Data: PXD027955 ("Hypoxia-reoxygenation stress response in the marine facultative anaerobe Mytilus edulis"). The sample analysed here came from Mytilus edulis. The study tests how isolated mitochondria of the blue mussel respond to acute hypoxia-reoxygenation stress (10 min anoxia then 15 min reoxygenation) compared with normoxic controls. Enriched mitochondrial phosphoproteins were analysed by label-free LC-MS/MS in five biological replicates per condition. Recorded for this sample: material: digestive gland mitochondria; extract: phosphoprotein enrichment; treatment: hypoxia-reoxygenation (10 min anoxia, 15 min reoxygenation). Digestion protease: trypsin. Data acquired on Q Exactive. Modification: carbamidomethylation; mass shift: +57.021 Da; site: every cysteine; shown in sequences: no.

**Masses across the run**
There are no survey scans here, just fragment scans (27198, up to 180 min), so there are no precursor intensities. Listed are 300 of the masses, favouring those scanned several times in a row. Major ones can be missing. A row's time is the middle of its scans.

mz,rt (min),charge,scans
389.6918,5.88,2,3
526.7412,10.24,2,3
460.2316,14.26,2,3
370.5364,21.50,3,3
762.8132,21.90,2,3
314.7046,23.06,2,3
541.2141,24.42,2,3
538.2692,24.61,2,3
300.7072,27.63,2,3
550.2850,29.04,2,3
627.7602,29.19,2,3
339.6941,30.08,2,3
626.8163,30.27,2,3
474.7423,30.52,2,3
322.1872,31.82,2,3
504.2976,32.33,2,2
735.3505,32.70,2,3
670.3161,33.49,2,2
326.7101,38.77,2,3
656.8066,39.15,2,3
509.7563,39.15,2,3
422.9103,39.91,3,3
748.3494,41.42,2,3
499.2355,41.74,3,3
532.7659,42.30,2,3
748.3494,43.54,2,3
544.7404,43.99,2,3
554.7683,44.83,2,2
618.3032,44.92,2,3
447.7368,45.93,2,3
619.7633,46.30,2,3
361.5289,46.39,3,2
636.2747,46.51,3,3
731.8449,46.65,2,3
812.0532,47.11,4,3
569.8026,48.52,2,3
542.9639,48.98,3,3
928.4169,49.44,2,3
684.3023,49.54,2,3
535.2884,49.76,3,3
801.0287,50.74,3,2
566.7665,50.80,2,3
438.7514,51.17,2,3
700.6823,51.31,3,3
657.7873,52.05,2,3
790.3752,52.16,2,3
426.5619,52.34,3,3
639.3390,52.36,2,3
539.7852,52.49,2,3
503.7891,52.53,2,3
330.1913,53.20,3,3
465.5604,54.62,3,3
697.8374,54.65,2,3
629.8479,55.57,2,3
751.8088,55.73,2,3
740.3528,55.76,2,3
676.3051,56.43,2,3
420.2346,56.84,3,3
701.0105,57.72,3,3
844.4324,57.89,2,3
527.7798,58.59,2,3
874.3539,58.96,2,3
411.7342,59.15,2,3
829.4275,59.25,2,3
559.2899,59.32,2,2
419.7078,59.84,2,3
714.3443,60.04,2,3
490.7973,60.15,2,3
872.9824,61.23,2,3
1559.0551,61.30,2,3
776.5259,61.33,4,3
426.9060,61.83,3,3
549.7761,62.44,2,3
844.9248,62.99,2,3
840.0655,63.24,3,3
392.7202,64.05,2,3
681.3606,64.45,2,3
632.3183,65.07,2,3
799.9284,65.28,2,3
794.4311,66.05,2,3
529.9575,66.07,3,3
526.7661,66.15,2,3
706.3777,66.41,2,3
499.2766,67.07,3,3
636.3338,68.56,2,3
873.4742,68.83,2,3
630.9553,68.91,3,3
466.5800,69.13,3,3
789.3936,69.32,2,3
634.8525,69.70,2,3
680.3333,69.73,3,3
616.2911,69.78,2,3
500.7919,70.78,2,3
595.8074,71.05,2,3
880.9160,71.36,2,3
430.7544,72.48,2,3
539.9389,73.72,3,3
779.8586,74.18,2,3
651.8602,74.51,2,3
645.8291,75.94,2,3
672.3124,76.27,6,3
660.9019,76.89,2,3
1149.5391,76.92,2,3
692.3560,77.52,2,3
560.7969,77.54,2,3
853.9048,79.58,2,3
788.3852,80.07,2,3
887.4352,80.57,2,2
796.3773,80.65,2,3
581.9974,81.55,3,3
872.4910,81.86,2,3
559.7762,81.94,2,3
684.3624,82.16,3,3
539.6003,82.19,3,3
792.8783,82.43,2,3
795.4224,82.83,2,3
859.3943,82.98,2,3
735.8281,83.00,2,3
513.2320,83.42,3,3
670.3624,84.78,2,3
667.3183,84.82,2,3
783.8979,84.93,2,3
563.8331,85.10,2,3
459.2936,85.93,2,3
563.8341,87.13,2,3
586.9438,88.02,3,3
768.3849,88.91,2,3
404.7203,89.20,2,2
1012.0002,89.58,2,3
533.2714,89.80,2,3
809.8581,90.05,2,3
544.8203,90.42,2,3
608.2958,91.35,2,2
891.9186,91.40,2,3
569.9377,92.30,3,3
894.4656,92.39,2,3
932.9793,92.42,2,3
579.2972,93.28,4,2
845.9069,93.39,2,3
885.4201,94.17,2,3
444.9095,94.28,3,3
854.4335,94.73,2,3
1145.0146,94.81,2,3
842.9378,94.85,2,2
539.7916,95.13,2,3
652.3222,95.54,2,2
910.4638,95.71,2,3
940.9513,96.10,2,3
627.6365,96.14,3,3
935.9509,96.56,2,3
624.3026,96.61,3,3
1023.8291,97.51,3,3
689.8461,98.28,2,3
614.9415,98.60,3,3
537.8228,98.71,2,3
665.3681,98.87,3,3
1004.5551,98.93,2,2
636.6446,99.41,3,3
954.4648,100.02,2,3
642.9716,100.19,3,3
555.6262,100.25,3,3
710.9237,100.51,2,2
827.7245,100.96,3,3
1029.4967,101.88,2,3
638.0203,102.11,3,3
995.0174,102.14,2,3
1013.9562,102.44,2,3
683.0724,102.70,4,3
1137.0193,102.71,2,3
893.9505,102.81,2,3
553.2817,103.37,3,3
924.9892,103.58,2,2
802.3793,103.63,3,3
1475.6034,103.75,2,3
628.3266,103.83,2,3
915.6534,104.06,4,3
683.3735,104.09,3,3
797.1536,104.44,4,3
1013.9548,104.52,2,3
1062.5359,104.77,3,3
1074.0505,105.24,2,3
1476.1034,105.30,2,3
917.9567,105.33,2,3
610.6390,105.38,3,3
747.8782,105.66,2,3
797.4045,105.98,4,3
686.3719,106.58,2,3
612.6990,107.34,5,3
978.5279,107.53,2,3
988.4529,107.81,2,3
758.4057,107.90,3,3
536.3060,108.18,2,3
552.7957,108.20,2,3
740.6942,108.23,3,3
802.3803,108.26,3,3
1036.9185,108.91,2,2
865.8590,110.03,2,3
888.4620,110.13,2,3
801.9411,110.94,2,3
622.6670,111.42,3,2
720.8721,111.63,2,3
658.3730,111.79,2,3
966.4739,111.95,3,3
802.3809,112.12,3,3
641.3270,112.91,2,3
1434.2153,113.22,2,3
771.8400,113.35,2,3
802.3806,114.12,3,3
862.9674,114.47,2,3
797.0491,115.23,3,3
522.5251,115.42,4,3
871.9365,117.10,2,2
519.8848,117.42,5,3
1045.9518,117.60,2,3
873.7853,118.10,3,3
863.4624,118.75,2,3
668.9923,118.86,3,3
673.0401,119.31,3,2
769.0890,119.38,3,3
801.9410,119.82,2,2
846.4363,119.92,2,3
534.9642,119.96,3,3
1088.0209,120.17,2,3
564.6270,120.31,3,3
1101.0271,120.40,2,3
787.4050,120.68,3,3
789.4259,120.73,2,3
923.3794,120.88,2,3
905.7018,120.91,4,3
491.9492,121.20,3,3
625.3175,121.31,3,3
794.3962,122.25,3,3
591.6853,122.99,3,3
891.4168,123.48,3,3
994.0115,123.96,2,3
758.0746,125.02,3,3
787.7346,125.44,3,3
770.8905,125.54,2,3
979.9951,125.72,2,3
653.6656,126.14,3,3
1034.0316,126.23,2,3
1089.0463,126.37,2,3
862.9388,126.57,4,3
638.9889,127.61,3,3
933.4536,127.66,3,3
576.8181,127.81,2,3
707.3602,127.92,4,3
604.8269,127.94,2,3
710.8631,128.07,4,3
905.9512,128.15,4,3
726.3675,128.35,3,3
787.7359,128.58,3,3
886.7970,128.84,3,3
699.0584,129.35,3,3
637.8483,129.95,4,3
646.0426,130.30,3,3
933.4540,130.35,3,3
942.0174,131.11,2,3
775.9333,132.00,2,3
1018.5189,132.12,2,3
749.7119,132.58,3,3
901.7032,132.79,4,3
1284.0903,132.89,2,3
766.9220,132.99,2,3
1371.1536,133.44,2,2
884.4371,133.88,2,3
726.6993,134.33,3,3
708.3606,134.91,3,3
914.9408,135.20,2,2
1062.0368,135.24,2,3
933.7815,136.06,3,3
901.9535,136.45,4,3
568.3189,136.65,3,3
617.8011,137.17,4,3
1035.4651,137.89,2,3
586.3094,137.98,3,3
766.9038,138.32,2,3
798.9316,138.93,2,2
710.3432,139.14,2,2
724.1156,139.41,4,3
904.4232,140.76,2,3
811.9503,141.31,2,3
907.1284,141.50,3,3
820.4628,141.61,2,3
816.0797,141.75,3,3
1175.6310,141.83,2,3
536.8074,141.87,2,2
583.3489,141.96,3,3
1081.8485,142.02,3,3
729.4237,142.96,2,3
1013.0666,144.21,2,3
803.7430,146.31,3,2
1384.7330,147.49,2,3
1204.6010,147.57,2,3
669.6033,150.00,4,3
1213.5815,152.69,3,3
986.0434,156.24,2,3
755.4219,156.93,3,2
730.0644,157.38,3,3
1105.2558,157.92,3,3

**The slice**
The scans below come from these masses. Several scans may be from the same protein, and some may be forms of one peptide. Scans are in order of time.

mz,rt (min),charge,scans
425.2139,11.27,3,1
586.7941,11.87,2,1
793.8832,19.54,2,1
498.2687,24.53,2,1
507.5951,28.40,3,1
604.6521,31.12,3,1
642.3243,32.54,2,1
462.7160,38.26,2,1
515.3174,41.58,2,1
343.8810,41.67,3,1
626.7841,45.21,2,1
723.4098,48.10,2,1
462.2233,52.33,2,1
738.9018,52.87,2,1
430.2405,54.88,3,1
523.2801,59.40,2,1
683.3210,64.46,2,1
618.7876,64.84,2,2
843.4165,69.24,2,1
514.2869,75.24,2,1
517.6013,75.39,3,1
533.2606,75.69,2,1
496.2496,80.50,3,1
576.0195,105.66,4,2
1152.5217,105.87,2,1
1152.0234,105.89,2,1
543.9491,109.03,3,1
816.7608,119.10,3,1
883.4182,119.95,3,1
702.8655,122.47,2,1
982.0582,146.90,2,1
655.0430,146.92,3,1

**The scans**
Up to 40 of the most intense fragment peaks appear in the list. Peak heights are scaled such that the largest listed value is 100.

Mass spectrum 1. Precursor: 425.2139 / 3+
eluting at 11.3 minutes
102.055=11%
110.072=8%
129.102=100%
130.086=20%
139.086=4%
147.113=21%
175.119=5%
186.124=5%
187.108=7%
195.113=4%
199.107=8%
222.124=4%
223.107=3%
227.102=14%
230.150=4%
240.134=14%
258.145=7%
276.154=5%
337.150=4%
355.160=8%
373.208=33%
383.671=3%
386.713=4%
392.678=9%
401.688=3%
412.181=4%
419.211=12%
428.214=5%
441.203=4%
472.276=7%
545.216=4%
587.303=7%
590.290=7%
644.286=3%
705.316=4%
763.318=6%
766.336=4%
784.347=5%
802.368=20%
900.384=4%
Ion assignments: 147.113 is y(1), 276.154 is y(2), 373.208 is y(3), 187.108 is y(3)^2, 472.276 is y(4), 587.303 is y(5), 386.713 is y(7)^2, 258.145 is b(2), 129.102 is y(1)-H2O, 130.086 is y(1)-NH3, 240.134 is b(2)-H2O, 355.160 is b(3)-H2O, 784.347 is b(7)-H2O, 392.678 is b(7)-H2O^2, 102.055 is a(1), 230.150 is a(2), 419.211 is precursor-H2O^3, 186.124 is internal GK, 199.107 is internal PE-CO, 227.102 is internal PE
Likeliest peptide: EKDEGKDVPEK
Assignment confidence: 99%
Other contenders: -
From: HNRNPUL1 (MEDL_64913, A0A8S3V861)

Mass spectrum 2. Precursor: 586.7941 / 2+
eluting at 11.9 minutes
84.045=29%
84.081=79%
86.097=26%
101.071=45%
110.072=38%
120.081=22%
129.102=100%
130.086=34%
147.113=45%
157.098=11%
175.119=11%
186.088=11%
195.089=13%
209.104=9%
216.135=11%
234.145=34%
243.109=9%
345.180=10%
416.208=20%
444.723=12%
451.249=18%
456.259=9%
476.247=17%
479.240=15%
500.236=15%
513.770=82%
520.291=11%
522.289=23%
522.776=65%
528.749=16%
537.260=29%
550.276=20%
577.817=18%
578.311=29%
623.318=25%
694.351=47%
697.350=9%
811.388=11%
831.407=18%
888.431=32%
Ion assignments: 147.113 is y(1), 234.145 is y(2), 476.247 is y(4), 623.318 is y(5), 694.351 is y(6), 831.407 is y(7), 416.208 is y(7)^2, 888.431 is y(8), 444.723 is y(8)^2, 537.260 is y(10)^2, 157.098 is b(2), 479.240 is b(5), 550.276 is b(6), 697.350 is b(7), 811.388 is b(8), 130.086 is y(1)-NH3, 216.135 is y(2)-H2O, 345.180 is y(3)-NH3, 500.236 is y(9)-NH3^2, 528.749 is y(10)-NH3^2, 129.102 is a(2), 186.088 is internal GQ, 195.089 is internal GH, 209.104 is internal HA, 243.109 is internal NQ, 84.045 is imm(Q-NH3), 84.081 is imm(K-NH3), 101.071 is imm(Q), 110.072 is imm(H), 120.081 is imm(F)
Likeliest peptide: VGQGHAFNQSK
Assignment confidence: 99%
Other contenders: -
From: YidC (MEDL_62053, A0A8S3UXP7)

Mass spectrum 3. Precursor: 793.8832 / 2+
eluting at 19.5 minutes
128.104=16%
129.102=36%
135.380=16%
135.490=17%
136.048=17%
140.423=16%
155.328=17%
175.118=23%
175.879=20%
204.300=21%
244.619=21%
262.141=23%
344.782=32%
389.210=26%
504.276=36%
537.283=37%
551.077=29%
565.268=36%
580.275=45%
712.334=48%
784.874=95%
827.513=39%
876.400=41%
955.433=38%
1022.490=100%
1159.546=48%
Ion assignments: 262.141 is y(2), 504.276 is y(4), 1022.490 is y(8), 1159.546 is y(9), 580.275 is y(9)^2, 565.268 is b(5), 712.334 is b(6), 955.433 is b(8), 129.102 is y(1)-H2O, 784.874 is precursor-H2O^2
Likeliest peptide: EGIQHFNEQNKDK
Assignment confidence: 99%
Other contenders: -
From: Flavin reductase like domain-containing protein (MEDL_34608, A0A8S3SWM5)

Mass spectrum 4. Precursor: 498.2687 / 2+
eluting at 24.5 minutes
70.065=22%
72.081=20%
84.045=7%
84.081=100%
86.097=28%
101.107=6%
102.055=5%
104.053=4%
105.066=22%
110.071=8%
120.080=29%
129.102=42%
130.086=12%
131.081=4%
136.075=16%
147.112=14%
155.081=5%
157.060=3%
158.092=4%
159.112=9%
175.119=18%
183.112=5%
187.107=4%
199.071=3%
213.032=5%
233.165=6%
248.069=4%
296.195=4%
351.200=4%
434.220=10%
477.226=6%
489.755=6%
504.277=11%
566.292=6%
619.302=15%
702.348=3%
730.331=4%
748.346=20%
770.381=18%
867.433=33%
Ion assignments: 147.112 is y(1), 351.200 is y(3), 566.292 is y(5), 770.381 is y(7), 867.433 is y(8), 434.220 is y(8)^2, 702.348 is b(7), 129.102 is y(1)-H2O, 130.086 is y(1)-NH3, 101.107 is a(1), 489.755 is precursor-NH3^2, 70.065 is imm(P), 84.045 is imm(Q-NH3), 84.081 is imm(K-NH3), 120.080 is imm(F)
Likeliest peptide: KPGFSQGFK
Assignment confidence: 99%
Other contenders: -
From: YidC (MEDL_62053, A0A8S3UXP7)

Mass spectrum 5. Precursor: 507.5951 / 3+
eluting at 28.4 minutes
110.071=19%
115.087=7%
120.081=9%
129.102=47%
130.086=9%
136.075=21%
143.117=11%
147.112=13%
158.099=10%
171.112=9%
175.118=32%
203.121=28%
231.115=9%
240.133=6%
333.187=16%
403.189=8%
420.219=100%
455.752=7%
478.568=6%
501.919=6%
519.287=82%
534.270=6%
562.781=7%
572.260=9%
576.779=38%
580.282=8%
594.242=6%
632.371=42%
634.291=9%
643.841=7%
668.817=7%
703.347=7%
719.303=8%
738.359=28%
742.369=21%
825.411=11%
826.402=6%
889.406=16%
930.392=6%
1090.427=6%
Ion assignments: 175.118 is y(1), 333.187 is y(3), 420.219 is y(4), 519.287 is y(5), 632.371 is y(6), 171.112 is b(2), 742.369 is b(8), 889.406 is b(9), 403.189 is y(4)-NH3, 825.411 is b(9)-CH4SO, 143.117 is a(2), 501.919 is precursor-NH3^3
Likeliest peptide: VAKEEGAGM[Oxidation]IVSGTR
Assignment confidence: 99%
Other contenders: -
From: UspA domain-containing protein (MEDL_9929, A0A8S3QIJ9)

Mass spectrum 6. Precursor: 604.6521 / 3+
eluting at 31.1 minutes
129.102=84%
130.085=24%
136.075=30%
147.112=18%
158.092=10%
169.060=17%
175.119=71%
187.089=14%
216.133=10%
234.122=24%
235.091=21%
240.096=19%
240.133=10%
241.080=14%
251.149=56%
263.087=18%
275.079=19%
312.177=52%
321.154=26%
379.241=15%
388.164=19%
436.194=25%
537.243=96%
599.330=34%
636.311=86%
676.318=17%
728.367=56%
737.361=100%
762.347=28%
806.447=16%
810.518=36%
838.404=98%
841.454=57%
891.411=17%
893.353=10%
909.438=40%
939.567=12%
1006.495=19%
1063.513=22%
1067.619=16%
Ion assignments: 175.119 is y(1), 436.194 is y(3), 537.243 is y(4), 636.311 is y(5), 737.361 is y(6), 838.404 is y(7), 909.438 is y(8), 1006.495 is y(9), 1063.513 is y(10), 251.149 is b(2), 379.241 is b(3), 806.447 is b(7), 158.092 is y(1)-NH3
Likeliest peptide: LHKLEQGPATTVTCTR
Assignment confidence: 99%
Other contenders: -
From: Pyruvate dehydrogenase E1 component subunit alpha (MEDL_43508, A0A8S3THU1)

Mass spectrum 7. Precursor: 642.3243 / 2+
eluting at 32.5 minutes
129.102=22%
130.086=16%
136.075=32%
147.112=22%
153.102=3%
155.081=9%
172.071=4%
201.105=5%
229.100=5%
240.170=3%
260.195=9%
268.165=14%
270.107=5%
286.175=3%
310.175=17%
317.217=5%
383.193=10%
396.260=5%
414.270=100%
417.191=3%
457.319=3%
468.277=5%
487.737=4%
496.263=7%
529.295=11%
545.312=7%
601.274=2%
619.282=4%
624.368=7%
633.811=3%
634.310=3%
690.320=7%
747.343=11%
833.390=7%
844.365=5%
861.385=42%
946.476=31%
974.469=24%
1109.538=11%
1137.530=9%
Ion assignments: 147.112 is y(1), 310.175 is y(2), 417.191 is b(3), 619.282 is b(5), 690.320 is b(6), 747.343 is b(7), 861.385 is b(8), 974.469 is b(9), 487.737 is b(9)^2, 1137.530 is b(10), 129.102 is y(1)-H2O, 130.086 is y(1)-NH3, 601.274 is b(5)-H2O, 844.365 is b(8)-NH3, 833.390 is a(8), 946.476 is a(9), 1109.538 is a(10), 633.811 is precursor-NH3^2, 172.071 is internal GN, 136.075 is imm(Y), 634.310 is precursor-NH3^2 M+1
Likeliest peptide: RMETTAGNLYK
Assignment confidence: 99%
Other contenders: -
From: Pyruvate dehydrogenase E1 component subunit alpha (MEDL_43508, A0A8S3THU1)

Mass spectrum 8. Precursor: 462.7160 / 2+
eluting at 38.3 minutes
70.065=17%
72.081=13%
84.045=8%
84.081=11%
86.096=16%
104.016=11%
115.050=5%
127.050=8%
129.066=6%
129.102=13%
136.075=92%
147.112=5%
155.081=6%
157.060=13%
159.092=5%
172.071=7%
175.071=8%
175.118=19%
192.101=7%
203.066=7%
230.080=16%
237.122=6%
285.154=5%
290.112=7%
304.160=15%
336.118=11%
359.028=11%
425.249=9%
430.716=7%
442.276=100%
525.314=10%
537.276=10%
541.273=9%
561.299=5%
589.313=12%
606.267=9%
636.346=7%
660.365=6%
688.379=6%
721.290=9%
Ion assignments: 175.118 is y(1), 442.276 is y(4), 589.313 is y(5), 336.118 is b(3), 425.249 is y(4)-NH3, 525.314 is y(5)-CH4SO, 688.379 is y(6)-CH4SO, 430.716 is precursor-CH4SO^2, 155.081 is internal PG, 70.065 is imm(P), 86.096 is imm(L/I), 136.075 is imm(Y)
Likeliest peptide: GDYM[Oxidation]PGLR
Assignment confidence: 90%
Other contenders: -
From: Pyruvate dehydrogenase E1 component subunit alpha (MEDL_43508, A0A8S3THU1)

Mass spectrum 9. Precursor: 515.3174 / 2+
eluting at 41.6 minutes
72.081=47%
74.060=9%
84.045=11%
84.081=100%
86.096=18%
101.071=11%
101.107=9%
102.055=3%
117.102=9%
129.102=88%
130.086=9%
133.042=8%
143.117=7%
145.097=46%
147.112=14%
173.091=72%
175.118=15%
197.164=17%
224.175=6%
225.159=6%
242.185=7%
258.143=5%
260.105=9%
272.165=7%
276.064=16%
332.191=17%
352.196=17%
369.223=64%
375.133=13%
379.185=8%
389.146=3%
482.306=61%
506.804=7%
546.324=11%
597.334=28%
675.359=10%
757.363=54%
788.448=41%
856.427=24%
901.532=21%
Ion assignments: 147.112 is y(1), 332.191 is y(3), 546.324 is y(5), 675.359 is y(6), 788.448 is y(7), 901.532 is y(8), 242.185 is b(2), 129.102 is y(1)-H2O, 130.086 is y(1)-NH3, 258.143 is y(2)-NH3, 224.175 is b(2)-H2O, 225.159 is b(2)-NH3, 101.107 is a(1), 506.804 is precursor-NH3^2, 74.060 is imm(T), 84.045 is imm(E-H2O), 84.081 is imm(K-NH3), 86.096 is imm(L/I), 101.071 is imm(Q), 102.055 is imm(E)
Likeliest peptide: KLLETLGQK
Assignment confidence: 99%
Other contenders: -
From: UspA domain-containing protein (MEDL_9929, A0A8S3QIJ9)
Another precursor seems to contribute: TAVCDIPPR, charge 2, m/z 514.76; its peaks: 173.091 is b(2), 175.118 is y(1), 369.223 is y(3), 482.306 is y(4), 597.334 is y(5), 757.363 is y(6), 856.427 is y(7)

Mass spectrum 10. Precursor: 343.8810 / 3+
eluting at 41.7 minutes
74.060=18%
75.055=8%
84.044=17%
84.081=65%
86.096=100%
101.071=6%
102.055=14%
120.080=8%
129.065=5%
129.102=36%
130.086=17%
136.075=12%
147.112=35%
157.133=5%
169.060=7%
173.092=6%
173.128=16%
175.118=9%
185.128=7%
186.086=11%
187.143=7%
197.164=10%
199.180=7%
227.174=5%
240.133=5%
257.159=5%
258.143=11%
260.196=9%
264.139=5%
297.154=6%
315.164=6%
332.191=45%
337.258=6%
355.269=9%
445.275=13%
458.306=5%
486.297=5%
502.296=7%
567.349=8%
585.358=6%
Ion assignments: 147.112 is y(1), 74.060 is y(1)^2, 332.191 is y(3), 445.275 is y(4), 355.269 is b(3), 585.358 is b(5), 129.102 is y(1)-H2O, 130.086 is y(1)-NH3, 257.159 is y(2)-H2O, 258.143 is y(2)-NH3, 315.164 is y(3)-NH3, 337.258 is b(3)-H2O, 567.349 is b(5)-H2O, 186.086 is internal GQ, 199.180 is internal LL-CO, 227.174 is internal LL, 84.044 is imm(E-H2O), 84.081 is imm(K-NH3), 86.096 is imm(L/I), 101.071 is imm(Q), 102.055 is imm(E)
Likeliest peptide: KLLETLGQK
Assignment confidence: 99%
Other contenders: -
From: UspA domain-containing protein (MEDL_9929, A0A8S3QIJ9)

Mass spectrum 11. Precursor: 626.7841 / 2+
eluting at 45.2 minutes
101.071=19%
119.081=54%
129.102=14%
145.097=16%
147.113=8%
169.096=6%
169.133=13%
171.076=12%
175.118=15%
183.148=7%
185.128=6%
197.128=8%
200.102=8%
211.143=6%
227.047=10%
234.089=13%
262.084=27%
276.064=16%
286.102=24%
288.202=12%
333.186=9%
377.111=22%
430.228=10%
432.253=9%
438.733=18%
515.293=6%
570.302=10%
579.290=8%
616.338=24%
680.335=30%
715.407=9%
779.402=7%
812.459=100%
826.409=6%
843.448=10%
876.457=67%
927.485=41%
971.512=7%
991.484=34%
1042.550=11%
Ion assignments: 175.118 is y(1), 333.186 is y(3), 432.253 is y(4), 579.290 is y(5), 680.335 is y(6), 779.402 is y(7), 876.457 is y(8), 438.733 is y(8)^2, 991.484 is y(9), 262.084 is b(2), 377.111 is b(3), 515.293 is y(5)-CH4SO, 616.338 is y(6)-CH4SO, 715.407 is y(7)-CH4SO, 812.459 is y(8)-CH4SO, 927.485 is y(9)-CH4SO, 234.089 is a(2)
Likeliest peptide: TCDPVTM[Oxidation]VASR
Assignment confidence: 99%
Other contenders: -
From: Pyruvate dehydrogenase E1 component subunit alpha (MEDL_43508, A0A8S3THU1)
Another precursor seems to contribute: IPAQATQLGPEK, charge 2, m/z 626.85; its peaks: 147.113 is y(1), 211.143 is b(2), 430.228 is y(4), 843.448 is y(8), 971.512 is y(9), 1042.550 is y(10)

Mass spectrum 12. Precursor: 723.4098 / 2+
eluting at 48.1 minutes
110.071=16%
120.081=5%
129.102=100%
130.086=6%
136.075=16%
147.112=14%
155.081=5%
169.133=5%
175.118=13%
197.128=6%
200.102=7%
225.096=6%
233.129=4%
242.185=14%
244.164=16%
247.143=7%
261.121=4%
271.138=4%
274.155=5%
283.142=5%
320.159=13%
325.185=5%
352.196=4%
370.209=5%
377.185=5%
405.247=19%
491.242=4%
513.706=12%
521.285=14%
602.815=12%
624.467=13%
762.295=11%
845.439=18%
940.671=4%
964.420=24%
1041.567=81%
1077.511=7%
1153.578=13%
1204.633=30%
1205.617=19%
Ion assignments: 175.118 is y(1), 845.439 is y(7), 1041.567 is y(9), 521.285 is y(9)^2, 1204.633 is y(10), 602.815 is y(10)^2, 242.185 is b(2), 405.247 is b(3), 136.075 is imm(Y)
Likeliest peptide: LKYPVNQTVVER
Assignment confidence: 90%
Other contenders: -
From: Phosphoinositide phospholipase C (MEDL_50967, A0A8S3U4V6)

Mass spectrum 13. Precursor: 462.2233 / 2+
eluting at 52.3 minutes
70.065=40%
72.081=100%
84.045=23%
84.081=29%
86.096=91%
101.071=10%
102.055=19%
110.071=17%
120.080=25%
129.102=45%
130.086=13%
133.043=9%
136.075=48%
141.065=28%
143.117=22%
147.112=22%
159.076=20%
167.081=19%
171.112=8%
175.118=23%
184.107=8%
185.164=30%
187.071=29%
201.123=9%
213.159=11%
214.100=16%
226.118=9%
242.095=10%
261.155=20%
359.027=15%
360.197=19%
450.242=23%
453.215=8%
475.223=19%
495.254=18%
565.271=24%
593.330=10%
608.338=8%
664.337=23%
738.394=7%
Ion assignments: 147.112 is y(1), 261.155 is y(2), 495.254 is y(4), 608.338 is y(5), 187.071 is b(2), 129.102 is y(1)-H2O, 130.086 is y(1)-NH3, 159.076 is a(2), 453.215 is precursor-H2O^2, 84.045 is imm(E-H2O), 84.081 is imm(K-NH3), 86.096 is imm(L/I), 102.055 is imm(E), 120.080 is imm(F)
Likeliest peptide: ADELSFNK
Assignment confidence: 90%
Other contenders: -
From: Phosphoinositide phospholipase C (MEDL_50967, A0A8S3U4V6)

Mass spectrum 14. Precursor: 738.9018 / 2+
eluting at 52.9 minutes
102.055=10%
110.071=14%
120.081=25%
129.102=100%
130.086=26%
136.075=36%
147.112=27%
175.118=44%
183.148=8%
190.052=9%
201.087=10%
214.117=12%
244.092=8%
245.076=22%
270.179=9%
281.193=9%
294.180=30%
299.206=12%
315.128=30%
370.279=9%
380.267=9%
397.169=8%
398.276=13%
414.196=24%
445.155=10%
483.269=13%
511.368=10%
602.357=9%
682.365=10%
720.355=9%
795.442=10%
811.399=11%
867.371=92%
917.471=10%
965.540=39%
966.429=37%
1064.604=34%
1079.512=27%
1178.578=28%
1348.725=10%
Ion assignments: 147.112 is y(1), 867.371 is y(7), 966.429 is y(8), 1079.512 is y(9), 1178.578 is y(10), 1348.725 is y(12), 299.206 is b(3), 398.276 is b(4), 511.368 is b(5), 129.102 is y(1)-H2O, 130.086 is y(1)-NH3, 281.193 is b(3)-H2O, 380.267 is b(4)-H2O, 370.279 is a(4), 270.179 is internal AVV, 102.055 is imm(E), 136.075 is imm(Y)
Likeliest peptide: KAVVIVPSDEEYK
Assignment confidence: 99%
Other contenders: -
From: HNRNPUL1 (MEDL_64913, A0A8S3V861)

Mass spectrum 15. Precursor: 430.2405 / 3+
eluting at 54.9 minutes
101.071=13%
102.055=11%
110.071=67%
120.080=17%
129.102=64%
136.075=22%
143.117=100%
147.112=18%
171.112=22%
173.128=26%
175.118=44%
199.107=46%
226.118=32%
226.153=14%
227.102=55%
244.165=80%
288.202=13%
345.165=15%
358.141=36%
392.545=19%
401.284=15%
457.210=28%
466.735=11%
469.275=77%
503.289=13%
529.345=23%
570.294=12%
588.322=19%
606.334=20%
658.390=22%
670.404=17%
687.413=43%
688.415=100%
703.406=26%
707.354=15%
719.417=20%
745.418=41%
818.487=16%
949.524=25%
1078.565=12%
Ion assignments: 147.112 is y(1), 244.165 is y(2), 469.275 is y(4), 606.334 is y(5), 719.417 is y(6), 818.487 is y(7), 949.524 is y(8), 1078.565 is y(9), 392.545 is y(10)^3, 570.294 is b(5), 129.102 is y(1)-H2O, 226.153 is y(2)-H2O, 358.141 is internal PEM, 457.210 is internal PEMV, 707.354 is internal PEMVIH, 101.071 is imm(Q), 102.055 is imm(E), 110.071 is imm(H)
Likeliest peptide: IPEMVIHPQPK
Assignment confidence: 99%
Other contenders: -
From: YidC (MEDL_62053, A0A8S3UXP7)

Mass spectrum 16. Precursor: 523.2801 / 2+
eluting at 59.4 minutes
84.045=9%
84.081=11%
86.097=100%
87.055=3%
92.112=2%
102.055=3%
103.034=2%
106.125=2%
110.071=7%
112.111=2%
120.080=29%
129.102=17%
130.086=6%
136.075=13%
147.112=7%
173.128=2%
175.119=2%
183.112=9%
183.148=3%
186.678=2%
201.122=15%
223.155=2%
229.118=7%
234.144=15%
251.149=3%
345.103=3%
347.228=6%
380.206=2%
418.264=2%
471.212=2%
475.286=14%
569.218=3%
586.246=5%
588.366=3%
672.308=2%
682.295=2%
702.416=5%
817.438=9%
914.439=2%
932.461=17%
Ion assignments: 147.112 is y(1), 234.144 is y(2), 347.228 is y(3), 418.264 is y(4), 475.286 is y(5), 588.366 is y(6), 702.416 is y(7), 817.438 is y(8), 932.461 is y(9), 229.118 is b(2), 129.102 is y(1)-H2O, 130.086 is y(1)-NH3, 682.295 is b(7)-NH3, 201.122 is a(2), 345.103 is internal DDN, 84.081 is imm(K-NH3), 86.097 is imm(L/I), 87.055 is imm(N)
Likeliest peptide: IDDNLGAISK
Assignment confidence: 99%
Other contenders: -
From: Adk (MEDL_29459, A0A8S3S612)

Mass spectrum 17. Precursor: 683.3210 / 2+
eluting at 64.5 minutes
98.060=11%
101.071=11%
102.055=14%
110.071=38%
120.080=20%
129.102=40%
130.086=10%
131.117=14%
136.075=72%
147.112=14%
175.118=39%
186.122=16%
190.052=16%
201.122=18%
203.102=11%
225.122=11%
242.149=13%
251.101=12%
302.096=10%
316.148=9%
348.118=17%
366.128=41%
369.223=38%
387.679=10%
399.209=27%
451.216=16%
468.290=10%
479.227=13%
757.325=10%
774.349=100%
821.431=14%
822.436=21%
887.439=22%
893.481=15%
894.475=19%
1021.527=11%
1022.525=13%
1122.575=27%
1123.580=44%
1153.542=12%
Ion assignments: 175.118 is y(1), 399.209 is y(3), 774.349 is y(6), 387.679 is y(6)^2, 887.439 is y(7), 251.101 is b(2), 366.128 is b(3), 757.325 is y(6)-NH3, 348.118 is b(3)-H2O, 316.148 is internal SDI, 110.071 is imm(H), 136.075 is imm(Y)
Likeliest peptide: YSDILPYDHSR
Assignment confidence: 90%
Other contenders: -
From: PTPRN (MEDL_47293, A0A8S3TLW6)

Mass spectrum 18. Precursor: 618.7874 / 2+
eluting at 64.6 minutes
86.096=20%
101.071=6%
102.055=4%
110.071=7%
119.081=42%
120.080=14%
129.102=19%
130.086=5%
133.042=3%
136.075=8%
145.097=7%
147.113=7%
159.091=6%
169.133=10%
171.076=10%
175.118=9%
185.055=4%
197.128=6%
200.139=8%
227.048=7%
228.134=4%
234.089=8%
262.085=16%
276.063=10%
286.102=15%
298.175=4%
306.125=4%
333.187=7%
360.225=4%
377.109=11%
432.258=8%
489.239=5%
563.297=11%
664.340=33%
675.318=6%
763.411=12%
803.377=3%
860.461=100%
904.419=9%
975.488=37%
Relative to scan 11, the neutral mass is about 15.99 Da lighter. Recurring here: that scan's b(2), b(3), y(1), y(3) and y(4). Moved by the same mass: that scan's y(5) to 563.297, y(6) to 664.340, y(7) to 763.411, y(8) to 860.461, y(9) to 975.488.
Ion assignments: 175.118 is y(1), 333.187 is y(3), 432.258 is y(4), 563.297 is y(5), 664.340 is y(6), 763.411 is y(7), 860.461 is y(8), 975.488 is y(9), 262.085 is b(2), 377.109 is b(3), 234.089 is a(2), 169.133 is internal PV-CO, 197.128 is internal PV, 276.063 is internal CD, 298.175 is internal PVT, 133.042 is imm(C(cam))
Likeliest peptide: TCDPVTMVASR
Assignment confidence: 99%
Other contenders: -
From: Pyruvate dehydrogenase E1 component subunit alpha (MEDL_43508, A0A8S3THU1)

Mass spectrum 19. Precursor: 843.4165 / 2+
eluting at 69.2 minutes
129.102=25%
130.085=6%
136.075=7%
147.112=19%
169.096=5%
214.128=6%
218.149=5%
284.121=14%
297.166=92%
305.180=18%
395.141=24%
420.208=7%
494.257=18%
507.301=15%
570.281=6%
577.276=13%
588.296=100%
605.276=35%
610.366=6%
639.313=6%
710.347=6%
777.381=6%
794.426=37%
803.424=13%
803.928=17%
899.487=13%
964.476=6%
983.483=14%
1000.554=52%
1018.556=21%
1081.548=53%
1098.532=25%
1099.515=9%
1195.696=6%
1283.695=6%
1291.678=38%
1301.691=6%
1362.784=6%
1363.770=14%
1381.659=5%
Ion assignments: 147.112 is y(1), 218.149 is y(2), 305.180 is y(3), 420.208 is y(4), 588.296 is y(6), 1081.548 is y(11), 1291.678 is y(13), 214.128 is b(2), 395.141 is b(3), 605.276 is b(5), 1098.532 is b(10), 1381.659 is b(13), 129.102 is y(1)-H2O, 130.085 is y(1)-NH3, 570.281 is y(6)-H2O, 297.166 is b(3)-H3PO4, 507.301 is b(5)-H3PO4, 1000.554 is b(10)-H3PO4, 794.426 is precursor-H3PO4^2, 169.096 is internal PA, 284.121 is internal ADP, 494.257 is internal PPIAD
Likeliest peptide: RGT[Phospho]PLPPIADPADSAK
Assignment confidence: 99%
Other contenders: -
From: Adk (MEDL_29459, A0A8S3S612)

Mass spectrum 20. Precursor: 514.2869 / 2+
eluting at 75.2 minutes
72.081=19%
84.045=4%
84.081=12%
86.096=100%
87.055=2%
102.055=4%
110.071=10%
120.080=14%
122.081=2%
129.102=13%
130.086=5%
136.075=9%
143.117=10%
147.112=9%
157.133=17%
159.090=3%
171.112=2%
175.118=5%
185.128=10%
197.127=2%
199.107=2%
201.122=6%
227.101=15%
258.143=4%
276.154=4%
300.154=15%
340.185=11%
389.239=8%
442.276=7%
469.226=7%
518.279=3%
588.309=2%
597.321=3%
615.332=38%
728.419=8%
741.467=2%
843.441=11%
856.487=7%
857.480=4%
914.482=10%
Ion assignments: 147.112 is y(1), 276.154 is y(2), 389.239 is y(3), 518.279 is y(4), 615.332 is y(5), 728.419 is y(6), 843.441 is y(7), 914.482 is y(8), 185.128 is b(2), 300.154 is b(3), 129.102 is y(1)-H2O, 130.086 is y(1)-NH3, 258.143 is y(2)-H2O, 597.321 is y(5)-H2O, 157.133 is a(2), 199.107 is internal PE-CO, 227.101 is internal PE, 340.185 is internal IPE, 469.226 is internal PELE, 84.045 is imm(E-H2O), 84.081 is imm(K-NH3), 86.096 is imm(L/I), 102.055 is imm(E)
Likeliest peptide: IADIPELEK
Assignment confidence: 99%
Other contenders: -
From: CERS5_6 (MEDL_15948, A0A8S3QW06)

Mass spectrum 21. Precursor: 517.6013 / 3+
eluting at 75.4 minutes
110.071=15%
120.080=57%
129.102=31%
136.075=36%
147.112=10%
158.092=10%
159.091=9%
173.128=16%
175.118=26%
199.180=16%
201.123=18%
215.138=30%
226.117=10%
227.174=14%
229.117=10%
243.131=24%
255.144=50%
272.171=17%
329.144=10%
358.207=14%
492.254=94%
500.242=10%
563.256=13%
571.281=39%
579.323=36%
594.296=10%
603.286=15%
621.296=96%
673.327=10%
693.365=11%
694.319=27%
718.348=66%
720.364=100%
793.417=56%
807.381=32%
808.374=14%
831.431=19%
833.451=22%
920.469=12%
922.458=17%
Ion assignments: 175.118 is y(1), 272.171 is y(2), 492.254 is y(4), 621.296 is y(5), 720.364 is y(6), 833.451 is y(7), 500.242 is b(5), 571.281 is b(6), 718.348 is b(7), 831.431 is b(8), 158.092 is y(1)-NH3, 255.144 is y(2)-NH3, 603.286 is y(5)-H2O, 226.117 is b(2)-NH3, 201.123 is internal VE-CO, 229.117 is internal VE, 329.144 is internal DAAA, 120.080 is imm(F), 136.075 is imm(Y)
Likeliest peptide: NKDAAAFIVEGYPR
Assignment confidence: 99%
Other contenders: -
From: Adk (MEDL_29459, A0A8S3S612)

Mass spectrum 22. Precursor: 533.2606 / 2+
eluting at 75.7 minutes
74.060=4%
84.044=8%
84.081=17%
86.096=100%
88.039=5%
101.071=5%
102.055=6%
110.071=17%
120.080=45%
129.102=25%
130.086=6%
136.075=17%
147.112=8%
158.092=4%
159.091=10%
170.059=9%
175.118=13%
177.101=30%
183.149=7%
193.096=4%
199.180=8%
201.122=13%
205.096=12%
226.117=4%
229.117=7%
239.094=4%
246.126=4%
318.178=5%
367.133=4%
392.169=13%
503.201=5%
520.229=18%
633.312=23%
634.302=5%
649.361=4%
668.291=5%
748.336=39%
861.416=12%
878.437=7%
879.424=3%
Ion assignments: 175.118 is y(1), 392.169 is y(3), 520.229 is y(4), 633.312 is y(5), 748.336 is y(6), 861.416 is y(7), 205.096 is b(2), 318.178 is b(3), 158.092 is y(1)-NH3, 503.201 is y(4)-NH3, 177.101 is a(2), 201.122 is internal ID-CO, 229.117 is internal ID, 84.044 is imm(Q-NH3), 86.096 is imm(L/I), 88.039 is imm(D), 101.071 is imm(Q), 120.080 is imm(F)
Likeliest peptide: GFIDIQGCR
Assignment confidence: 99%
Other contenders: -
From: Phosphoinositide phospholipase C (MEDL_50967, A0A8S3U4V6)

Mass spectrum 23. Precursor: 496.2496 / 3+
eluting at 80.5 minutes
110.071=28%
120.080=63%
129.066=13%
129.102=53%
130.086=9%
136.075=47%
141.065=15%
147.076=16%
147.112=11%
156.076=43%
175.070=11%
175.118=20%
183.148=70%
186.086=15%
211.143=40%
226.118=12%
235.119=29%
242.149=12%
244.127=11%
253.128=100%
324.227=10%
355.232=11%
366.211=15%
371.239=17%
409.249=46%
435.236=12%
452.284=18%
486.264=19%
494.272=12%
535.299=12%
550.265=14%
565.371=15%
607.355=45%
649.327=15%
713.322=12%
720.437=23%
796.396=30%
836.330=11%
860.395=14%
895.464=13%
Ion assignments: 175.118 is y(1), 435.236 is y(3), 550.265 is y(4), 713.322 is y(5), 860.395 is y(6), 186.086 is b(2), 371.239 is y(3)-CH4SO, 486.264 is y(4)-CH4SO, 649.327 is y(5)-CH4SO, 796.396 is y(6)-CH4SO, 895.464 is y(7)-CH4SO, 120.080 is imm(F), 136.075 is imm(Y)
Likeliest peptide: ANVDKVFYDLM[Oxidation]R
Assignment confidence: 99%
Other contenders: -
From: RALA (MEDL_5912, A0A8S3Q2M6)

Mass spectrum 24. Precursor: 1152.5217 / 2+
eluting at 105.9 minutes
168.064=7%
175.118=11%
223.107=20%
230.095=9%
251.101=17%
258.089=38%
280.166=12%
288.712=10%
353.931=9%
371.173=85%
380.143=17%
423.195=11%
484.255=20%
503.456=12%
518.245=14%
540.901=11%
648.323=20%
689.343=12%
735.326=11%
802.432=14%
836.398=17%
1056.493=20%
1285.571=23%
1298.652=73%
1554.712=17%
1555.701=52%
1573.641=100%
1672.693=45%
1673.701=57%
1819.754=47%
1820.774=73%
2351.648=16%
Ion assignments: 175.118 is y(1), 648.323 is y(6), 836.398 is y(8), 1056.493 is y(10), 1573.641 is y(14), 1672.693 is y(15), 1819.754 is y(16), 371.173 is b(3), 484.255 is b(4), 230.095 is internal PC-CO, 258.089 is internal PC, 518.245 is internal PCIF, 1673.701 is y(15) M+1
Likeliest peptide: LPCIFVCENNGYGMGTSVER as its M+1 isotope
Assignment confidence: 90%
Other contenders: -
From: Pyruvate dehydrogenase E1 component subunit alpha (MEDL_43508, A0A8S3THU1)

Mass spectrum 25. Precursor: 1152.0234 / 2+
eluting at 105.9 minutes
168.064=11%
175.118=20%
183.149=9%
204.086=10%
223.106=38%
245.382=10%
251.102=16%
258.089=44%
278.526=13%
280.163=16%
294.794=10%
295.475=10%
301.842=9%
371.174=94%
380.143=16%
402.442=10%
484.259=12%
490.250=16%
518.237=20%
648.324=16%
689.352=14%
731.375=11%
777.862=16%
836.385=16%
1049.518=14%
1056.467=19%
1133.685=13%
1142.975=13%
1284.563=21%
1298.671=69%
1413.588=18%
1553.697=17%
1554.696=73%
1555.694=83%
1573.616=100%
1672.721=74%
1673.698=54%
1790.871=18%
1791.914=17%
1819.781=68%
Ion assignments: 175.118 is y(1), 490.250 is y(4), 648.324 is y(6), 836.385 is y(8), 1056.467 is y(10), 1284.563 is y(12), 1413.588 is y(13), 1573.616 is y(14), 1672.721 is y(15), 1819.781 is y(16), 371.174 is b(3), 484.259 is b(4), 183.149 is a(2), 258.089 is internal PC, 518.237 is internal PCIF
Likeliest peptide: LPCIFVCENNGYGMGTSVER
Assignment confidence: 90%
Other contenders: -
From: Pyruvate dehydrogenase E1 component subunit alpha (MEDL_43508, A0A8S3THU1)

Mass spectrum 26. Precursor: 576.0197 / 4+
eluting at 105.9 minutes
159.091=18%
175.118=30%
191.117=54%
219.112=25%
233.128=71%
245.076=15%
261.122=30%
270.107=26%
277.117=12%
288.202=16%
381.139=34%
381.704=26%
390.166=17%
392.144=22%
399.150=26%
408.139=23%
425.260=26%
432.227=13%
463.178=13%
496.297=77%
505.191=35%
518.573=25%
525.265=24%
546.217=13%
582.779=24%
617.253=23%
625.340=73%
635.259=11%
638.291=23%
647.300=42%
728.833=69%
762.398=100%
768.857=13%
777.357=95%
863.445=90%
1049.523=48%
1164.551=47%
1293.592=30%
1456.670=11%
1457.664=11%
Ion assignments: 175.118 is y(1), 288.202 is y(2), 425.260 is y(3), 496.297 is y(4), 625.340 is y(5), 762.398 is y(6), 381.704 is y(6)^2, 863.445 is y(7), 432.227 is y(7)^2, 1049.523 is y(8), 525.265 is y(8)^2, 1164.551 is y(9), 582.779 is y(9)^2, 1293.592 is y(10), 647.300 is y(10)^2, 728.833 is y(11)^2, 777.357 is y(12)^2, 518.573 is y(12)^3, 219.112 is b(2), 463.178 is b(4), 635.259 is b(6), 638.291 is y(10)-H2O^2, 617.253 is b(6)-H2O, 191.117 is a(2), 233.128 is internal PY-CO, 245.076 is internal ED, 261.122 is internal PY, 277.117 is internal FE, 390.166 is internal PYE, 392.144 is internal FED, 408.139 is internal YED, 505.191 is internal PYED, 159.091 is imm(W)
Likeliest peptide: AFEDATLPYEDWTHEAHLR
Assignment confidence: 99%
Other contenders: -
From: Flavin reductase like domain-containing protein (MEDL_34608, A0A8S3SWM5)

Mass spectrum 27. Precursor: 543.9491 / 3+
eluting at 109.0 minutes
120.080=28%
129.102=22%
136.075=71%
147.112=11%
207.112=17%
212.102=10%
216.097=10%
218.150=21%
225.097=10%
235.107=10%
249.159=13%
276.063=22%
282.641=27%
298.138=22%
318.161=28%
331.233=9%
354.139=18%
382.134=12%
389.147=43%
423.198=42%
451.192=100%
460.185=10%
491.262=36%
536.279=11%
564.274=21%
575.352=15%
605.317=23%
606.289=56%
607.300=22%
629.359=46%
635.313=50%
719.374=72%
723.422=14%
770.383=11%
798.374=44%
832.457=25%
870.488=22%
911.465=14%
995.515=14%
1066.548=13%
Ion assignments: 147.112 is y(1), 218.150 is y(2), 331.233 is y(3), 491.262 is y(4), 606.289 is y(5), 719.374 is y(6), 832.457 is y(7), 995.515 is y(8), 1066.548 is y(9), 451.192 is b(4), 564.274 is b(5), 282.641 is b(5)^2, 635.313 is b(6), 318.161 is b(6)^2, 798.374 is b(7), 911.465 is b(8), 129.102 is y(1)-H2O, 423.198 is a(4), 536.279 is a(5), 770.383 is a(7), 207.112 is internal AY-CO, 235.107 is internal AY, 276.063 is internal DC, 354.139 is internal TDH, 389.147 is internal IDC, 460.185 is internal DCLA, 136.075 is imm(Y)
Likeliest peptide: PTDHIAYLIDCLAK
Assignment confidence: 99%
Other contenders: -
From: Adk (MEDL_29459, A0A8S3S612)

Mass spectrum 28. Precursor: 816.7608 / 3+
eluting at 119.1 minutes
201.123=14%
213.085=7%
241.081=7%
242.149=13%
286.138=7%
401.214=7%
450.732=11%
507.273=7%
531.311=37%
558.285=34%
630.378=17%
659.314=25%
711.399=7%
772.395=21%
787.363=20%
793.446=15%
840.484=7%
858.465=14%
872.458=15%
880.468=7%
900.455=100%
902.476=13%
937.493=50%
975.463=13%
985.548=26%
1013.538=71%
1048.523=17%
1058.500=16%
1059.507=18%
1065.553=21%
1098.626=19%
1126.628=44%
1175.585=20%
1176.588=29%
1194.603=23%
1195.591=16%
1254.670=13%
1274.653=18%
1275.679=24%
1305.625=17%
Ion assignments: 531.311 is y(5), 630.378 is y(6), 793.446 is y(7), 880.468 is y(8), 937.493 is y(9), 1065.553 is y(10), 1194.603 is y(11), 659.314 is b(5), 772.395 is b(6), 900.455 is b(7), 450.732 is b(7)^2, 1013.538 is b(8), 507.273 is b(8)^2, 1126.628 is b(9), 1254.670 is b(10), 1048.523 is y(10)-NH3, 1176.588 is y(11)-H2O, 1305.625 is y(12)-NH3, 872.458 is a(7), 985.548 is a(8), 1098.626 is a(9), 242.149 is internal LQ, 286.138 is internal VGE
Likeliest peptide: MLREELQLLQEQGSYVGEVVK
Assignment confidence: 99%
Other contenders: -
From: PSMC5 (MEDL_56152, A0A8S3UCN0)

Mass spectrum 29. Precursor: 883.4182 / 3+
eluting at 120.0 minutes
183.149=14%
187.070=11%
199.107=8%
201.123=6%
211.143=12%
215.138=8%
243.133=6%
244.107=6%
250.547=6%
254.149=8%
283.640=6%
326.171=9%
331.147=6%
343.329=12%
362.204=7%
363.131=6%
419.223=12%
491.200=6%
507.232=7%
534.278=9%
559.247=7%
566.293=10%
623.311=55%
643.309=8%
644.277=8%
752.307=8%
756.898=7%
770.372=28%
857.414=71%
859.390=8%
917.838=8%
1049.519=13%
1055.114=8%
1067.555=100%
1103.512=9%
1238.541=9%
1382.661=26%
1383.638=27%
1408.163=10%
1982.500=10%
Ion assignments: 362.204 is y(4), 419.223 is y(5), 566.293 is y(6), 623.311 is y(7), 770.372 is y(8), 857.414 is y(9), 1067.555 is y(11), 534.278 is y(11)^2, 1382.661 is y(14), 859.390 is b(9)-H2O, 183.149 is internal PL-CO, 187.070 is internal GE, 201.123 is internal LS, 211.143 is internal PL, 244.107 is internal GW, 363.131 is internal SM[Oxidation]Q
Likeliest peptide: VGWSASTTSM[Oxidation]QLGEEPLSFGFGGTGK as its M+1 isotope
Assignment confidence: 85%
Other contenders: -
From: HNRNPUL1 (MEDL_64913, A0A8S3V861)

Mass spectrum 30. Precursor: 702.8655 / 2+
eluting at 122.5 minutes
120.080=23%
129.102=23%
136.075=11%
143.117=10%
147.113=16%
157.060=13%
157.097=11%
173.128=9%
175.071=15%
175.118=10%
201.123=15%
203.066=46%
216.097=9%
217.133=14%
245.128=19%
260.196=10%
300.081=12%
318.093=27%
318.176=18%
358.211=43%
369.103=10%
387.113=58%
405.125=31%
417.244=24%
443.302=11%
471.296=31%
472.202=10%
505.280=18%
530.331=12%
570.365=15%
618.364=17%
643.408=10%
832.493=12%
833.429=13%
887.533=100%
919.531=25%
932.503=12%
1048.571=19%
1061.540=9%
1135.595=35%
Ion assignments: 147.113 is y(1), 318.176 is y(3), 417.244 is y(4), 530.331 is y(5), 643.408 is y(6), 887.533 is y(8), 203.066 is b(2), 318.093 is b(3), 405.125 is b(4), 129.102 is y(1)-H2O, 300.081 is b(3)-H2O, 387.113 is b(4)-H2O, 175.071 is a(2), 173.128 is internal SI-CO, 201.123 is internal SI, 217.133 is internal PF-CO, 245.128 is internal PF, 358.211 is internal IPF, 471.296 is internal IPFL, 570.365 is internal PFLLV, 120.080 is imm(F)
Likeliest peptide: SDDSIPFLLVGNK
Assignment confidence: 90%
Other contenders: -
From: RALA (MEDL_5912, A0A8S3Q2M6)
Another precursor seems to contribute: VGLSESTLLNMLK, charge 2, m/z 702.89; its peaks: 157.097 is b(2), 260.196 is y(2), 505.280 is y(4), 618.364 is y(5), 832.493 is y(7), 919.531 is y(8), 1048.571 is y(9), 1135.595 is y(10)

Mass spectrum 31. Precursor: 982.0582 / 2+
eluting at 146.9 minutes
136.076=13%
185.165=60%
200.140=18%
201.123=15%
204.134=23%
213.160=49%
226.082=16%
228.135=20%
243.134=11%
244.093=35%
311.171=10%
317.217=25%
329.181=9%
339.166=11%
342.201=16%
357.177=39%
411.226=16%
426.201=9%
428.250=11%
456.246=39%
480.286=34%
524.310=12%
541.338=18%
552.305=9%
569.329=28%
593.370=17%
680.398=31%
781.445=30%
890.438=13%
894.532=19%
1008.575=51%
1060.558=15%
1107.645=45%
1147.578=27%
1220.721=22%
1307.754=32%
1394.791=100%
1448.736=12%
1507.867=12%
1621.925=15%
Ion assignments: 204.134 is y(2), 317.217 is y(3), 480.286 is y(4), 593.370 is y(5), 680.398 is y(6), 781.445 is y(7), 894.532 is y(8), 1008.575 is y(9), 1107.645 is y(10), 1220.721 is y(11), 1307.754 is y(12), 1394.791 is y(13), 1507.867 is y(14), 1621.925 is y(15), 213.160 is b(2), 342.201 is b(3), 456.246 is b(4), 569.329 is b(5), 552.305 is b(5)-NH3, 185.165 is a(2), 428.250 is a(4), 541.338 is a(5), 200.140 is internal NI-CO, 201.123 is internal IS, 226.082 is internal EN-H2O, 228.135 is internal NI, 243.134 is internal IE, 244.093 is internal EN, 311.171 is internal NLT-H2O, 329.181 is internal NLT, 339.166 is internal IEN-H2O, 357.177 is internal IEN, 136.076 is imm(Y)
Likeliest peptide: VIENISSLVNLTSLYLGK
Assignment confidence: 99%
Other contenders: -
From: PPP1R7 (MEDL_3825, A0A8S3Q1M4)

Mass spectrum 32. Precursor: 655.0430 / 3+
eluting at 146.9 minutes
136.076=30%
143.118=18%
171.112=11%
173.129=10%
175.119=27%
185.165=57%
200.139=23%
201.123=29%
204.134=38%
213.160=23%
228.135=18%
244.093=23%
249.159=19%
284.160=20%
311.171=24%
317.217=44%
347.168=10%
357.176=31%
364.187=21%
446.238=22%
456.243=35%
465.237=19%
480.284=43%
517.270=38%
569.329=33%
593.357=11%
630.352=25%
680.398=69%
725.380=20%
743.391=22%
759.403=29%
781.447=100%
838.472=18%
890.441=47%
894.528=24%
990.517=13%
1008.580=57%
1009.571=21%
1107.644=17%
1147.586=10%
Same neutral mass as scan 31, in a different charge state and at about the same time. Shared peaks include that scan's y(3), y(4), y(5), y(6), y(7), y(8), y(9) and y(10).
Ion assignments: 204.134 is y(2), 317.217 is y(3), 480.284 is y(4), 593.357 is y(5), 680.398 is y(6), 781.447 is y(7), 894.528 is y(8), 1008.580 is y(9), 1107.644 is y(10), 213.160 is b(2), 456.243 is b(4), 569.329 is b(5), 743.391 is b(7), 725.380 is b(7)-H2O, 838.472 is b(8)-H2O, 185.165 is a(2), 143.118 is internal LG-CO, 171.112 is internal LG, 173.129 is internal IS-CO, 200.139 is internal NI-CO, 201.123 is internal IS, 228.135 is internal NI, 244.093 is internal EN, 357.176 is internal IEN, 364.187 is internal SLY, 465.237 is internal TSLY, 136.076 is imm(Y)
Likeliest peptide: VIENISSLVNLTSLYLGK
Assignment confidence: 99%
Other contenders: -
From: PPP1R7 (MEDL_3825, A0A8S3Q1M4)

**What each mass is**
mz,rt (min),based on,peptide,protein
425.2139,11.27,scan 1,EKDEGKDVPEK,HNRNPUL1 (A0A8S3V861)
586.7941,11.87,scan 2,VGQGHAFNQSK,YidC (A0A8S3UXP7)
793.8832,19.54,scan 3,EGIQHFNEQNKDK,Flavin reductase like domain-containing protein (A0A8S3SWM5)
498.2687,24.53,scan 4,KPGFSQGFK,YidC (A0A8S3UXP7)
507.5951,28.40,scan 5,VAKEEGAGM[Oxidation]IVSGTR,UspA domain-containing protein (A0A8S3QIJ9)
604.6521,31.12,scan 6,LHKLEQGPATTVTCTR,Pyruvate dehydrogenase E1 component subunit alpha (A0A8S3THU1)
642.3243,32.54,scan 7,RMETTAGNLYK,Pyruvate dehydrogenase E1 component subunit alpha (A0A8S3THU1)
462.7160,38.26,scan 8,GDYM[Oxidation]PGLR,Pyruvate dehydrogenase E1 component subunit alpha (A0A8S3THU1)
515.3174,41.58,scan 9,KLLETLGQK,UspA domain-containing protein (A0A8S3QIJ9)
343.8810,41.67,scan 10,KLLETLGQK,UspA domain-containing protein (A0A8S3QIJ9)
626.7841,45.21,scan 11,TCDPVTM[Oxidation]VASR,Pyruvate dehydrogenase E1 component subunit alpha (A0A8S3THU1)
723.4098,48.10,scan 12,LKYPVNQTVVER,Phosphoinositide phospholipase C (A0A8S3U4V6)
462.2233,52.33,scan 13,ADELSFNK,Phosphoinositide phospholipase C (A0A8S3U4V6)
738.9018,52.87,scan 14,KAVVIVPSDEEYK,HNRNPUL1 (A0A8S3V861)
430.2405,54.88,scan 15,IPEMVIHPQPK,YidC (A0A8S3UXP7)
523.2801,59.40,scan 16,IDDNLGAISK,Adk (A0A8S3S612)
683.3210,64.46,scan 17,YSDILPYDHSR,PTPRN (A0A8S3TLW6)
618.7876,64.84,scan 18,TCDPVTMVASR,Pyruvate dehydrogenase E1 component subunit alpha (A0A8S3THU1)
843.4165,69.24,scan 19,RGT[Phospho]PLPPIADPADSAK,Adk (A0A8S3S612)
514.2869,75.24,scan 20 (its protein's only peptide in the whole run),IADIPELEK,CERS5_6 (A0A8S3QW06) (rests on one peptide)
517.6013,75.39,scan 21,NKDAAAFIVEGYPR,Adk (A0A8S3S612)
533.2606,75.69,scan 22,GFIDIQGCR,Phosphoinositide phospholipase C (A0A8S3U4V6)
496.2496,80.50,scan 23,ANVDKVFYDLM[Oxidation]R,RALA (A0A8S3Q2M6)
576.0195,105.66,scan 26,AFEDATLPYEDWTHEAHLR,Flavin reductase like domain-containing protein (A0A8S3SWM5)
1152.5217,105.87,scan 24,LPCIFVCENNGYGMGTSVER as its M+1 isotope,Pyruvate dehydrogenase E1 component subunit alpha (A0A8S3THU1)
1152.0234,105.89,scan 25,LPCIFVCENNGYGMGTSVER,Pyruvate dehydrogenase E1 component subunit alpha (A0A8S3THU1)
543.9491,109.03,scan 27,PTDHIAYLIDCLAK,Adk (A0A8S3S612)
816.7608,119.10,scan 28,MLREELQLLQEQGSYVGEVVK,PSMC5 (A0A8S3UCN0)
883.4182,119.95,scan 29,VGWSASTTSM[Oxidation]QLGEEPLSFGFGGTGK as its M+1 isotope,HNRNPUL1 (A0A8S3V861)
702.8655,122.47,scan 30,SDDSIPFLLVGNK,RALA (A0A8S3Q2M6)
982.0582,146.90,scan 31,VIENISSLVNLTSLYLGK,PPP1R7 (A0A8S3Q1M4)
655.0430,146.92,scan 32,VIENISSLVNLTSLYLGK,PPP1R7 (A0A8S3Q1M4)

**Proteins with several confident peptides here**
- Scans 1, 14 and 29: 3 peptides of HNRNPUL1 (MEDL_64913, A0A8S3V861). These scans cover residues 693-718, 937-949 and 956-966 of its 1231 residues.
- Scans 2, 4 and 15: 3 peptides of YidC (MEDL_62053, A0A8S3UXP7). These scans cover residues 313-323, 326-334 and 389-399 of its 413 residues.
- Scans 3 and 26: 2 peptides of Flavin reductase like domain-containing protein (MEDL_34608, A0A8S3SWM5). These scans cover residues 286-304 and 324-336 of its 409 residues.
- Scans 5, 9 and 10: 2 peptides of UspA domain-containing protein (MEDL_9929, A0A8S3QIJ9). These scans cover residues 72-80 and 104-118 of its 157 residues.
- Scans 6, 7, 8, 11, 18, 24 and 25: 5 peptides of Pyruvate dehydrogenase E1 component subunit alpha (MEDL_43508, A0A8S3THU1). These scans cover residues 38-53, 68-78, 211-230, 241-248 and 374-384 of its 384 residues.
- Scans 12, 13 and 22: 3 peptides of Phosphoinositide phospholipase C (MEDL_50967, A0A8S3U4V6). These scans cover residues 718-729, 793-800 and 844-852 of its 982 residues.
- Scans 16, 19, 21 and 27: 4 peptides of Adk (MEDL_29459, A0A8S3S612). These scans cover residues 31-44, 125-140, 296-305 and 501-514 of its 845 residues.
- Scans 23 and 30: 2 peptides of RALA (MEDL_5912, A0A8S3Q2M6). These scans cover residues 190-202 and 236-247 of its 277 residues.